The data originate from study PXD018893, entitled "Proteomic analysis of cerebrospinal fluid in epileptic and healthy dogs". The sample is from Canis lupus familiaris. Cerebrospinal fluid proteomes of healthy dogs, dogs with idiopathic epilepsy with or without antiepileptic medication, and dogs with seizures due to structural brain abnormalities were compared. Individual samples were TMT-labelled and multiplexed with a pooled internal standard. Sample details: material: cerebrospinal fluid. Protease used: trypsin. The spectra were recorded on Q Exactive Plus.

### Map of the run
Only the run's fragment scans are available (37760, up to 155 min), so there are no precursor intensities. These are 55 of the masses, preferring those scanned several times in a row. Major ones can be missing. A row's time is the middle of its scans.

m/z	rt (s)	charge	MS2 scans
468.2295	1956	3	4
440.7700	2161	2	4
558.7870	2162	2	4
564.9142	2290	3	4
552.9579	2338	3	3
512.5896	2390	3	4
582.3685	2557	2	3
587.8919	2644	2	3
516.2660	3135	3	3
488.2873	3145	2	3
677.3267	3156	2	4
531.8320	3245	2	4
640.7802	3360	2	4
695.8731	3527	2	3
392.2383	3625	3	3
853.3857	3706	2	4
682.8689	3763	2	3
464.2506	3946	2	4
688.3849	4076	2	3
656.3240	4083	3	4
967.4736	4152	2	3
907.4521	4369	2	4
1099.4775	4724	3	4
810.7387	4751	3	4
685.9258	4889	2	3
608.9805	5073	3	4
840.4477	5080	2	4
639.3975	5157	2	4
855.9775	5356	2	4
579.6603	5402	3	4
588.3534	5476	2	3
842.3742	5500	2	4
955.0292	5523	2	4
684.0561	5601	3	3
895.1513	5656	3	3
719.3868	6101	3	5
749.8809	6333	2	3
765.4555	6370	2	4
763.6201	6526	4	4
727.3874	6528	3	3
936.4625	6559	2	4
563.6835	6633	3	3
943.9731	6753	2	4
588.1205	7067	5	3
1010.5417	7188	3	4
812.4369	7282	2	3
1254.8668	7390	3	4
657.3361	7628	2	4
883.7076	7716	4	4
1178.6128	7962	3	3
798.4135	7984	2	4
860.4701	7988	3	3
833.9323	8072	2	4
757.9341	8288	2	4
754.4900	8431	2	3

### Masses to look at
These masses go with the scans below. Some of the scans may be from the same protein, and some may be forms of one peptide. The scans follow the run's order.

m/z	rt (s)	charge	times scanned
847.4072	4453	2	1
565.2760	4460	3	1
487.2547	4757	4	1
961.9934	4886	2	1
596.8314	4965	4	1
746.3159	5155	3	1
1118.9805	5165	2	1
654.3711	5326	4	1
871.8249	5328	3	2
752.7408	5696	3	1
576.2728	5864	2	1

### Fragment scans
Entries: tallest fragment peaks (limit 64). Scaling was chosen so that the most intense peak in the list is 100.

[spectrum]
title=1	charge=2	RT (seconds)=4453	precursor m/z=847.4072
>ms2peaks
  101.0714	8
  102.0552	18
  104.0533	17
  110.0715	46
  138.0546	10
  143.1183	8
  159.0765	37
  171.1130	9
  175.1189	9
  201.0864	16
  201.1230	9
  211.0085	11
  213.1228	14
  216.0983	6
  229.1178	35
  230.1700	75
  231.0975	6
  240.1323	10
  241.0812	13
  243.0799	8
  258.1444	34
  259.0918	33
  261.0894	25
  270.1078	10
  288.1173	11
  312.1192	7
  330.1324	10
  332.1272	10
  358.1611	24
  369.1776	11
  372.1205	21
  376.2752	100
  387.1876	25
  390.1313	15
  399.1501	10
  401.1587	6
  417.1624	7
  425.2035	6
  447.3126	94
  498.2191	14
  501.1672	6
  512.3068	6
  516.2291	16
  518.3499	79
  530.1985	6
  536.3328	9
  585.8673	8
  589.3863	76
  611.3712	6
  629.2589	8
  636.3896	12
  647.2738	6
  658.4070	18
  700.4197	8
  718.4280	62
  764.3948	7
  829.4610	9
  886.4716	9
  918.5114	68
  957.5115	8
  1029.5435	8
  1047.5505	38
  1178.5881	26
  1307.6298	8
Fragment ions: y1 +K[TMT6plex] 376.2752 | y2 +A 447.3126 | y3 +A 518.3499 | y4 +A 589.3863 | y5 +E 718.4280 | y7 +AE 918.5114 | y8 +E 1047.5505 | y9 +M 1178.5881 | y10 +E 1307.6298 | b2 +SA 159.0765 | b3 +V 258.1444 | b4 +E 387.1876 | b5 +E 516.2291 | b6 +M 647.2738 | y5-H2O 700.4197 | y6-H2O 829.4610 | y8-H2O 1029.5435 | b3-H2O 240.1323 | b4-H2O 369.1776 | b5-H2O 498.2191 | b6-H2O 629.2589 | internal AV-CO 143.1183 | internal AV 171.1130 | internal EA 201.0864 | internal VE-CO 201.1230 | internal VE 229.1178 | internal EE-CO 231.0975 | internal EE-H2O 241.0812 | internal EM-H2O 243.0799 | internal EE 259.0918 | internal EM 261.0894 | internal MEA 332.1272 | internal VEE 358.1611 | internal EEM-H2O 372.1205 | internal EEM 390.1313 | immonium E 102.0552 | immonium M 104.0533 | cleaved tag 230.1700
Ranked matches:
1. SAVEEMEAEEAAAK[TMT6plex] (confidence 0.99)
Protein: Dickkopf-related protein 3 (DKK3, A0A8P0NAE2)

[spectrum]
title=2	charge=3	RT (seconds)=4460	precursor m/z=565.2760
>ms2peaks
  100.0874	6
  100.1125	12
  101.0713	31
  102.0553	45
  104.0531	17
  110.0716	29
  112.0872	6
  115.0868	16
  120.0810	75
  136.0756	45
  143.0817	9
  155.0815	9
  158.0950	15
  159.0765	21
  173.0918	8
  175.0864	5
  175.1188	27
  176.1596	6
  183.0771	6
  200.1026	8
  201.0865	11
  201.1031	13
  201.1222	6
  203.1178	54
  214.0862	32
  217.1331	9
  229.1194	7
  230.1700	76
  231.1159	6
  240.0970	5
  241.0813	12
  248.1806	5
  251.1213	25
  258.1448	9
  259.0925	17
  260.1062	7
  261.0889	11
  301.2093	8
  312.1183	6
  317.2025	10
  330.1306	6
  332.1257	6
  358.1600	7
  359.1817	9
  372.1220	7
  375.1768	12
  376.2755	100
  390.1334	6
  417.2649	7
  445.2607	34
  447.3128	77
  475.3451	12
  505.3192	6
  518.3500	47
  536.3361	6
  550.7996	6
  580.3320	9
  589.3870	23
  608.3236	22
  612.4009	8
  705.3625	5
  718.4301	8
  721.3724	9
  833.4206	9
The same neutral mass as scan 1, at another charge and at about the same time. Shared peaks include scan 1's b2, b3, y1, y2, y3, y4 and y5.
Fragment ions: y1 +K[TMT6plex] 376.2755 | y2 +A 447.3128 | y3 +A 518.3500 | y4 +A 589.3870 | y5 +E 718.4301 | b2 +SA 159.0765 | b3 +V 258.1448 | internal EAE-H2O 312.1183 | internal EAE 330.1306 | internal MEA 332.1257 | internal VEE 358.1600 | internal EEM-H2O 372.1220 | internal EEM 390.1334 | immonium E 102.0553 | immonium M 104.0531 | cleaved tag 230.1700
Ranked matches:
1. SAVEEMEAEEAAAK[TMT6plex] (confidence 0.99)
Protein: Dickkopf-related protein 3 (DKK3, A0A8P0NAE2)

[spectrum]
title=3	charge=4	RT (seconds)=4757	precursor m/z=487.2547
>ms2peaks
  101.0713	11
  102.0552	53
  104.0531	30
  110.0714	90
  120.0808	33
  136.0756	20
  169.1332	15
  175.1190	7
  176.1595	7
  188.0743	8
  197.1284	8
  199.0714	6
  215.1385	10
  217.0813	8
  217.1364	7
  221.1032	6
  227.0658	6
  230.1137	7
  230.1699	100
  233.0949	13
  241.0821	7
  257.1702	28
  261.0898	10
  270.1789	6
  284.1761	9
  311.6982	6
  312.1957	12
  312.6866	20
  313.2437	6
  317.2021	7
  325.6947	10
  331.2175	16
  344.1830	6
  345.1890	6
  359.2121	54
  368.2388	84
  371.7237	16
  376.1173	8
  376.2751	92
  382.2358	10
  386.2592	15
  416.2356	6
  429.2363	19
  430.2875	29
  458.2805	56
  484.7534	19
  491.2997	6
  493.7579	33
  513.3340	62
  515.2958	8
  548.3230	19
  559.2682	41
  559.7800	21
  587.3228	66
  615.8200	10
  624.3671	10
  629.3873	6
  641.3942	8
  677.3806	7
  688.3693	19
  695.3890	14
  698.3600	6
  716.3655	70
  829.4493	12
Fragment ions: y1 +K[TMT6plex] 376.2751 | y2 +H 513.3340 | y2^2+ 257.1702 | y3 +Q 641.3942 | y4^2+ +T 371.7237 | y5^2+ +D 429.2363 | y6^2+ +E 493.7579 | y8^2+ +LM 615.8200 | b1 +[TMT6plex]-E 359.2121 | b2 +V 458.2805 | b3 +E 587.3228 | b4 +E 716.3655 | b5 +L 829.4493 | y3-NH3 624.3671 | y3-NH3^2+ 312.6866 | y6-H2O^2+ 484.7534 | b4-H2O 698.3600 | a1 331.2175 | a2 430.2875 | a4 688.3693 | internal DT-H2O 199.0714 | internal DT 217.0813 | internal TQ 230.1137 | internal ME-CO 233.0949 | internal ME 261.0898 | internal MED 376.1173 | immonium Q 101.0713 | immonium E 102.0552 | immonium M 104.0531 | immonium H 110.0714 | cleaved tag 230.1699
Ranked matches:
1. [TMT6plex]-EVEELMEDTQHK[TMT6plex] (confidence 0.99)
Protein: Dickkopf-related protein 3 (DKK3, A0A8P0NAE2)

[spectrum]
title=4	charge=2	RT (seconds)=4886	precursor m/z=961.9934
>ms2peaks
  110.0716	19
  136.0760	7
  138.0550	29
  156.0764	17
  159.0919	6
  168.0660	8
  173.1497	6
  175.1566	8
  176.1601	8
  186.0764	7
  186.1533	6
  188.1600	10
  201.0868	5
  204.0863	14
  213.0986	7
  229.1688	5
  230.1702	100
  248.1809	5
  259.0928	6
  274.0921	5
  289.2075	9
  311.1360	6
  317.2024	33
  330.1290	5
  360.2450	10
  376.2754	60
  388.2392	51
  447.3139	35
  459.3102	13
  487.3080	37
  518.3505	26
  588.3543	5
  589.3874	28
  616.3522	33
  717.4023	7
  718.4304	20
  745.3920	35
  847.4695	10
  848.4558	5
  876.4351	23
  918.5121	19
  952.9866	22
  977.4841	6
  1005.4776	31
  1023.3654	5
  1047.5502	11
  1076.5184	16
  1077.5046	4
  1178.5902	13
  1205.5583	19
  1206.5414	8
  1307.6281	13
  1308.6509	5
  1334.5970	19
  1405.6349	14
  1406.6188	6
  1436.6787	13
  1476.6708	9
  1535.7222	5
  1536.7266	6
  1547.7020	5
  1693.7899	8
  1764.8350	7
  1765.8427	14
Against scan 2, this peptide measures about 229.17 Da heavier. Shared peaks include scan 2's y1, y2, y3, y4 and y5. Shifted by that mass: scan 2's b2 to 388.2392, b3 to 487.3080.
Fragment ions: y1 +K[TMT6plex] 376.2754 | y2 +A 447.3139 | y3 +A 518.3505 | y4 +A 589.3874 | y5 +E 718.4304 | y6 +E 847.4695 | y7 +A 918.5121 | y8 +E 1047.5502 | y9 +M 1178.5902 | y10 +E 1307.6281 | y11 +E 1436.6787 | b1 +[TMT6plex]-S 317.2024 | b2 +A 388.2392 | b3 +V 487.3080 | b4 +E 616.3522 | b5 +E 745.3920 | b6 +M 876.4351 | b7 +E 1005.4776 | b8 +A 1076.5184 | b9 +E 1205.5583 | b10 +E 1334.5970 | b11 +A 1405.6349 | b12 +A 1476.6708 | b13 +A 1547.7020 | a1 289.2075 | a2 360.2450 | a3 459.3102 | a4 588.3543 | a5 717.4023 | a7 977.4841 | parent-H2O^2+ 952.9866 | internal EA 201.0868 | internal EE 259.0928 | internal EAE 330.1290 | cleaved tag 230.1702
Ranked matches:
1. [TMT6plex]-SAVEEMEAEEAAAK[TMT6plex] (confidence 0.99)
Protein: Dickkopf-related protein 3 (DKK3, A0A8P0NAE2)

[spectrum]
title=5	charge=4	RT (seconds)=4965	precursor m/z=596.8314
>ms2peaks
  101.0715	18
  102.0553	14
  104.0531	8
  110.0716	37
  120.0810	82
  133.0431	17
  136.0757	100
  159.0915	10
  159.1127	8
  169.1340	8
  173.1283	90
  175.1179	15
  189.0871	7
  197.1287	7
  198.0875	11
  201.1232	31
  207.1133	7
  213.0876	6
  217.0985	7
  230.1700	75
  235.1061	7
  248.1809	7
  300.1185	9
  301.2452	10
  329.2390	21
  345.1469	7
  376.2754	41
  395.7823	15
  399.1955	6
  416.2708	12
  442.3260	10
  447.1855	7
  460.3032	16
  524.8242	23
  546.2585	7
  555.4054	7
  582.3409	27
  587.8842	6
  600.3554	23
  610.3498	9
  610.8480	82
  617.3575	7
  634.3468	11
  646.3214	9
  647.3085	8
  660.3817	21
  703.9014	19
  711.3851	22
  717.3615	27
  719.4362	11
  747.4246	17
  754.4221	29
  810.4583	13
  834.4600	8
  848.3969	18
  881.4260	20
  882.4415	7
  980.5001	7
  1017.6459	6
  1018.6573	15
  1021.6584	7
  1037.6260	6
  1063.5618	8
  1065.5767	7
Fragment ions: y1 +K[TMT6plex] 376.2754 | y3^2+ +GK[TMT6plex] 395.7823 | y4^2+ +E 460.3032 | y5^2+ +E 524.8242 | y6^2+ +D 582.3409 | y7^2+ +G 610.8480 | y8^2+ +V 660.3817 | y9^2+ +S 703.9014 | y10^2+ +T 754.4221 | b2 +TV 201.1232 | b5-H2O 546.2585 | b6-H2O 647.3085 | a2 173.1283 | internal TS 189.0871 | internal FS-CO 207.1133 | internal FS-H2O 217.0985 | internal FS 235.1061 | immonium E 102.0553 | immonium F 120.0810 | cleaved tag 230.1700
Ranked matches:
1. TVFSETVITSVGDEEGK[TMT6plex]K[TMT6plex] (confidence 0.99)
Protein: Dickkopf-related protein 3 (DKK3, A0A8P0NAE2)

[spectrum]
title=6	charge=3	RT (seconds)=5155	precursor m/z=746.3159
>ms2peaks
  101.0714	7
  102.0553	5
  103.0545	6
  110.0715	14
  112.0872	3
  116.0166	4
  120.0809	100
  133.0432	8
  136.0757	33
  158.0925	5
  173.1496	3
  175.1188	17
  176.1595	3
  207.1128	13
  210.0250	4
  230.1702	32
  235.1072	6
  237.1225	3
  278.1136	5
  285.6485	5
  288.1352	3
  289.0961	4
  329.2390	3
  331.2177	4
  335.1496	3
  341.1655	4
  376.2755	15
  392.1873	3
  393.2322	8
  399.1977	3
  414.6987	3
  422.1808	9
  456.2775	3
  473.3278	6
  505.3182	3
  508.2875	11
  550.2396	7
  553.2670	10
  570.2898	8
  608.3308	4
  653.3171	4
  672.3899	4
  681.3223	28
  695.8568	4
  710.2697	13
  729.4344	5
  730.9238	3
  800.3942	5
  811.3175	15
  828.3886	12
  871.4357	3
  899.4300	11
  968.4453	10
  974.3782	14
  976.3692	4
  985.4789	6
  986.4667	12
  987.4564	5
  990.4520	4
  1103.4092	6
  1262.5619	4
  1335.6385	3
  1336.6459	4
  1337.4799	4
Fragment ions: y1 +R 175.1188 | y2 +C[Carbamidomethyl] 335.1496 | y3 +S 422.1808 | y4 +Q 550.2396 | y5 +C[Carbamidomethyl] 710.2697 | y6 +T 811.3175 | y7 +Y 974.3782 | b1 +[TMT6plex]-Y 393.2322 | b2 +C[Carbamidomethyl] 553.2670 | b3 +Q 681.3223 | b4 +F 828.3886 | b5 +A 899.4300 | b6 +S 986.4667 | b8 +FE 1262.5619 | y1-NH3 158.0925 | b6-H2O 968.4453 | a4 800.3942 | a5 871.4357 | internal SF-CO 207.1128 | internal SF 235.1072 | internal C[Carbamidomethyl]Q 289.0961 | immonium Q 101.0714 | immonium E 102.0553 | immonium R-NH3 112.0872 | immonium F 120.0809 | immonium C(cam) 133.0432 | immonium Y 136.0757 | cleaved tag 230.1702
Ranked matches:
1. [TMT6plex]-YC[Carbamidomethyl]QFASFEYTC[Carbamidomethyl]QSC[Carbamidomethyl]R picked at isotope +1 (confidence 0.90)
Protein: Dickkopf-related protein 3 (DKK3, A0A8P0NAE2)

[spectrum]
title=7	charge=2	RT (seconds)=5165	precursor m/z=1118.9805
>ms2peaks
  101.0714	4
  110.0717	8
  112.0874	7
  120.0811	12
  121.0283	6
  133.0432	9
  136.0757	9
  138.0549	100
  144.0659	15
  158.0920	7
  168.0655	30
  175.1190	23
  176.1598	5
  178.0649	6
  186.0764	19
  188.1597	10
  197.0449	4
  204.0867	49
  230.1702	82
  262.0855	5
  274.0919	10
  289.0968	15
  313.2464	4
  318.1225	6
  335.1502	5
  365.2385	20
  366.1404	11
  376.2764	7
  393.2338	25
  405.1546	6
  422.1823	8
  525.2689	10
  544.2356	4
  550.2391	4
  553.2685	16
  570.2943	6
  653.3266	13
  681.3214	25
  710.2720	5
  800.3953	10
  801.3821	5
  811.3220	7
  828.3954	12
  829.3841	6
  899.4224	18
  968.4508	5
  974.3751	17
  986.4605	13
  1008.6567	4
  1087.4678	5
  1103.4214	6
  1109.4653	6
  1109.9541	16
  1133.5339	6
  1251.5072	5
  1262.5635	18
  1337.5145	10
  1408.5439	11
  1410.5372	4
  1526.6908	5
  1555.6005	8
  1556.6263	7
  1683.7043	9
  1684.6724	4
Fragment ions: y1 +R 175.1190 | y2 +C[Carbamidomethyl] 335.1502 | y3 +S 422.1823 | y4 +Q 550.2391 | y5 +C[Carbamidomethyl] 710.2720 | y6 +T 811.3220 | y7 +Y 974.3751 | y8 +E 1103.4214 | y10 +SF 1337.5145 | y11 +A 1408.5439 | y12 +F 1555.6005 | y13 +Q 1683.7043 | b1 +[TMT6plex]-Y 393.2338 | b2 +C[Carbamidomethyl] 553.2685 | b3 +Q 681.3214 | b4 +F 828.3954 | b5 +A 899.4224 | b6 +S 986.4605 | b7 +F 1133.5339 | b8 +E 1262.5635 | b10 +YT 1526.6908 | y1-NH3 158.0920 | y2-NH3 318.1225 | y3-NH3 405.1546 | b6-H2O 968.4508 | a1 365.2385 | a2 525.2689 | a3 653.3266 | a4 800.3953 | parent-H2O^2+ 1109.4653 | parent-NH3^2+ 1109.9541 | internal TC[Carbamidomethyl] 262.0855 | internal C[Carbamidomethyl]Q 289.0968 | immonium Q 101.0714 | immonium R-NH3 112.0874 | immonium F 120.0811 | immonium C(cam) 133.0432 | immonium Y 136.0757 | cleaved tag 230.1702
Ranked matches:
1. [TMT6plex]-YC[Carbamidomethyl]QFASFEYTC[Carbamidomethyl]QSC[Carbamidomethyl]R picked at isotope +1 (confidence 0.99)
Protein: Dickkopf-related protein 3 (DKK3, A0A8P0NAE2)

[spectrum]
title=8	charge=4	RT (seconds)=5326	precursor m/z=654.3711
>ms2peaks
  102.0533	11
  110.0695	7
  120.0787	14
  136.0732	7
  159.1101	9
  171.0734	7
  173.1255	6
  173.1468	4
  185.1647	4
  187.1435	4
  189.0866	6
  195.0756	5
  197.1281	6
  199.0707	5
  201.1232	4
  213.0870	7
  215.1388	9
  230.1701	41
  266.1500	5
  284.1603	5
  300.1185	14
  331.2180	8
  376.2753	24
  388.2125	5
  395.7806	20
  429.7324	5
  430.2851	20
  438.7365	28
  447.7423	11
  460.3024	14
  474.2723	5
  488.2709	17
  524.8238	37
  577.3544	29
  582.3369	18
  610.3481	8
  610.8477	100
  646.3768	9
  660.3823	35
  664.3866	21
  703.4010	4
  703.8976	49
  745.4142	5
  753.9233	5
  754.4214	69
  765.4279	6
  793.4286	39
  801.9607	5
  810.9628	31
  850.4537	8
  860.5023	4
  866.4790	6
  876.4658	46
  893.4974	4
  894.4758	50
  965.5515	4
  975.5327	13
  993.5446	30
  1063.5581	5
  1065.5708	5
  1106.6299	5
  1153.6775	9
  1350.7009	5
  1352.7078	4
Fragment ions: y1 +K[TMT6plex] 376.2753 | y3^2+ +GK[TMT6plex] 395.7806 | y4^2+ +E 460.3024 | y5^2+ +E 524.8238 | y6^2+ +D 582.3369 | y7^2+ +G 610.8477 | y8^2+ +V 660.3823 | y9^2+ +S 703.8976 | y10^2+ +T 754.4214 | y11^2+ +I 810.9628 | y12^2+ +V 860.5023 | b1 +[TMT6plex]-T 331.2180 | b2 +V 430.2851 | b3 +F 577.3544 | b4 +S 664.3866 | b5 +E 793.4286 | b6 +T 894.4758 | b7 +V 993.5446 | b8 +I 1106.6299 | y10-H2O^2+ 745.4142 | y11-H2O^2+ 801.9607 | b4-H2O 646.3768 | b6-H2O 876.4658 | a6 866.4790 | a7 965.5515 | internal IT-CO 187.1435 | internal TS 189.0866 | internal IT-H2O 197.1281 | internal TV 201.1232 | internal IT 215.1388 | immonium E 102.0533 | immonium F 120.0787 | cleaved tag 230.1701
Ranked matches:
1. [TMT6plex]-TVFSETVITSVGDEEGK[TMT6plex]K[TMT6plex] picked at isotope +1 (confidence 0.99)
Protein: Dickkopf-related protein 3 (DKK3, A0A8P0NAE2)

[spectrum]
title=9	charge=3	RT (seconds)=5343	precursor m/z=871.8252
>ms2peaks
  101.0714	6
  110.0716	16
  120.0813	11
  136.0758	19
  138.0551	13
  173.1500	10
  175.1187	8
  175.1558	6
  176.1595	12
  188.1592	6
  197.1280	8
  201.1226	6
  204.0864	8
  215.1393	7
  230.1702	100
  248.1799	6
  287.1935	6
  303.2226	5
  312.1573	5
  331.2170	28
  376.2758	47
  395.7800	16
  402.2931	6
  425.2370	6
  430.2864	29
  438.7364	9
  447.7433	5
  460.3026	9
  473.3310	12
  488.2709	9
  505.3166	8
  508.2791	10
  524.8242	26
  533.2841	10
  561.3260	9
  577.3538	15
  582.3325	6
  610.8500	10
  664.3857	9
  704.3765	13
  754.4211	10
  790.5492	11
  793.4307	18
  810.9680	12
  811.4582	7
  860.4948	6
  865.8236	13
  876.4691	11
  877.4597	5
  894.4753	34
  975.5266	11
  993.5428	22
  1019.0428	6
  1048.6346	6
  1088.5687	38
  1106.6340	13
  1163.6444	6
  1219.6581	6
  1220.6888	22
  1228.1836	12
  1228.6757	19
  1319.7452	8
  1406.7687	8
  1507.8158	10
Relative to scan 5, the neutral mass is about 229.16 Da heavier. The peaks in common include that scan's y1, y3^2+, y4^2+, y5^2+, y6^2+, y7^2+ and y10^2+. Shifted by that mass: scan 5's b2 to 430.2864.
Fragment ions: y1 +K[TMT6plex] 376.2758 | y3 +GK[TMT6plex] 790.5492 | y3^2+ 395.7800 | y4^2+ +E 460.3026 | y5 +E 1048.6346 | y5^2+ 524.8242 | y6 +D 1163.6444 | y6^2+ 582.3325 | y7 +G 1220.6888 | y7^2+ 610.8500 | y8 +V 1319.7452 | y9 +S 1406.7687 | y10 +T 1507.8158 | y10^2+ 754.4211 | y11^2+ +I 810.9680 | y12^2+ +V 860.4948 | y14^2+ +ET 975.5266 | y15^2+ +S 1019.0428 | b1 +[TMT6plex]-T 331.2170 | b2 +V 430.2864 | b3 +F 577.3538 | b4 +S 664.3857 | b5 +E 793.4307 | b6 +T 894.4753 | b7 +V 993.5428 | b8 +I 1106.6340 | b6-H2O 876.4691 | a1 303.2226 | a2 402.2931 | parent-H2O^3+ 865.8236 | internal IT-H2O 197.1280 | internal TV 201.1226 | internal IT 215.1393 | immonium F 120.0813 | cleaved tag 230.1702
Ranked matches:
1. [TMT6plex]-TVFSETVITSVGDEEGK[TMT6plex]K[TMT6plex] (confidence 0.99)
Protein: Dickkopf-related protein 3 (DKK3, A0A8P0NAE2)

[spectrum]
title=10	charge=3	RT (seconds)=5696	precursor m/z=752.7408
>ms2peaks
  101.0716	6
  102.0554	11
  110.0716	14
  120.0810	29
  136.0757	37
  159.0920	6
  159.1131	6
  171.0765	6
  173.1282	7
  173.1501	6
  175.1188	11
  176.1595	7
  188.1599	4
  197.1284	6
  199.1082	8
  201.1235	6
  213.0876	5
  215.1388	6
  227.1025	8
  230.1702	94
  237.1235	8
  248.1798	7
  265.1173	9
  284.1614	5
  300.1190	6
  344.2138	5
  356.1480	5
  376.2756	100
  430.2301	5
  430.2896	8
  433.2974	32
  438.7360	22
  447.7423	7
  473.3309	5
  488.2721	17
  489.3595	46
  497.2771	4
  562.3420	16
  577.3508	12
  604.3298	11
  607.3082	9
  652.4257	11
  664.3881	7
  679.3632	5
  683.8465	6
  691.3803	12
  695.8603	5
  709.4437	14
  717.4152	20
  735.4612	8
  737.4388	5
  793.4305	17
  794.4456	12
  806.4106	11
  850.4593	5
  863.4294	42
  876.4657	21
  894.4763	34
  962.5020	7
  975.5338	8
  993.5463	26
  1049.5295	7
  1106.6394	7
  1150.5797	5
Compared with scan 9, the neutral mass is about 357.25 Da lighter. The peaks in common include that scan's b2, b3, b4, b5, b6, b7, b8 and y1. Moved by the same mass: scan 9's y3 to 433.2974 (y2 here), y5 to 691.3803 (y4 here), y7 to 863.4294 (y6 here), y8 to 962.5020 (y7 here), y9 to 1049.5295 (y8 here).
Fragment ions: y1 +K[TMT6plex] 376.2756 | y2 +G 433.2974 | y3 +E 562.3420 | y4 +E 691.3803 | y5 +D 806.4106 | y6 +G 863.4294 | y7 +V 962.5020 | y8 +S 1049.5295 | y9 +T 1150.5797 | b2 +[TMT6plex]-TV 430.2896 | b3 +F 577.3508 | b4 +S 664.3881 | b5 +E 793.4305 | b6 +T 894.4763 | b7 +V 993.5463 | b8 +I 1106.6394 | b6-H2O 876.4657 | b7-H2O 975.5338 | internal TV-CO 173.1282 | internal IT-H2O 197.1284 | internal TV 201.1235 | internal IT 215.1388 | immonium E 102.0554 | immonium F 120.0810 | cleaved tag 230.1702
Ranked matches:
1. [TMT6plex]-TVFSETVITSVGDEEGK[TMT6plex] (confidence 0.99)
Protein: Dickkopf-related protein 3 (DKK3, A0A8P0NAE2)

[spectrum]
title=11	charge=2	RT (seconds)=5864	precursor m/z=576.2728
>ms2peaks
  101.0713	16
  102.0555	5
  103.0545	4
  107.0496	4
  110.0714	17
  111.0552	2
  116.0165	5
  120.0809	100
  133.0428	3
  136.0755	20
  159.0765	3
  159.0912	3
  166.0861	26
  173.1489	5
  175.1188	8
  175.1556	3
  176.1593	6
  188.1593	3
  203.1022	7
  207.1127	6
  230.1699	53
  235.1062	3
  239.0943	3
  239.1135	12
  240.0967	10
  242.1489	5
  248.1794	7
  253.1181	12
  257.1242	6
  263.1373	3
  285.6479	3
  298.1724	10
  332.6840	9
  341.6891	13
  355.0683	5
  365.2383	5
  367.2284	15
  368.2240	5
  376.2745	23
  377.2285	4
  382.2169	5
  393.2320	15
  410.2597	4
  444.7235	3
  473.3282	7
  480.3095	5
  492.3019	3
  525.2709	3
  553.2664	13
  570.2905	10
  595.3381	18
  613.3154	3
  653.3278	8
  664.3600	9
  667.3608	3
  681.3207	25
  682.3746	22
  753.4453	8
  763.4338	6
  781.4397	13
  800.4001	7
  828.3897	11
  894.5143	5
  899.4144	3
Fragment ions: y1 +F 166.0861 | y2 +S 253.1181 | b1 +[TMT6plex]-Y 393.2320 | b2 +C[Carbamidomethyl] 553.2664 | b3 +Q 681.3207 | b4 +F 828.3897 | y2-H2O 235.1062 | a1 365.2383 | a2 525.2709 | a3 653.3278 | a4 800.4001 | immonium Q 101.0713 | immonium F 120.0809 | immonium C(cam) 133.0428 | immonium Y 136.0755 | cleaved tag 230.1699
Ranked matches:
1. [TMT6plex]-YC[Carbamidomethyl]QFASF (confidence 0.98)
Protein: Dickkopf-related protein 3 (DKK3, A0A8P0NAE2)

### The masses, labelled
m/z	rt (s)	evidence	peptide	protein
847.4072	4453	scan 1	SAVEEMEAEEAAAK[TMT6plex]	DKK3
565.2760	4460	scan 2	SAVEEMEAEEAAAK[TMT6plex]	DKK3
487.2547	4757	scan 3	[TMT6plex]-EVEELMEDTQHK[TMT6plex]	DKK3
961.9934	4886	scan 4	[TMT6plex]-SAVEEMEAEEAAAK[TMT6plex]	DKK3
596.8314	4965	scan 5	TVFSETVITSVGDEEGK[TMT6plex]K[TMT6plex]	DKK3
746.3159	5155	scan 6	[TMT6plex]-YC[Carbamidomethyl]QFASFEYTC[Carbamidomethyl]QSC[Carbamidomethyl]R picked at isotope +1	DKK3
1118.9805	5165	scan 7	[TMT6plex]-YC[Carbamidomethyl]QFASFEYTC[Carbamidomethyl]QSC[Carbamidomethyl]R picked at isotope +1	DKK3
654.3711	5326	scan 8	[TMT6plex]-TVFSETVITSVGDEEGK[TMT6plex]K[TMT6plex] picked at isotope +1	DKK3
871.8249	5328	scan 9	[TMT6plex]-TVFSETVITSVGDEEGK[TMT6plex]K[TMT6plex]	DKK3
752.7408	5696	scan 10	[TMT6plex]-TVFSETVITSVGDEEGK[TMT6plex]	DKK3
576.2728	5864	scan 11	[TMT6plex]-YC[Carbamidomethyl]QFASF	DKK3

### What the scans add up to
- Scans 1, 2, 3, 4, 5, 6, 7, 8, 9, 10 and 11: 6 peptides of Dickkopf-related protein 3 (DKK3, A0A8P0NAE2). These scans cover residues 115-126, 129-142, 187-204 and 219-233 of its 410 residues.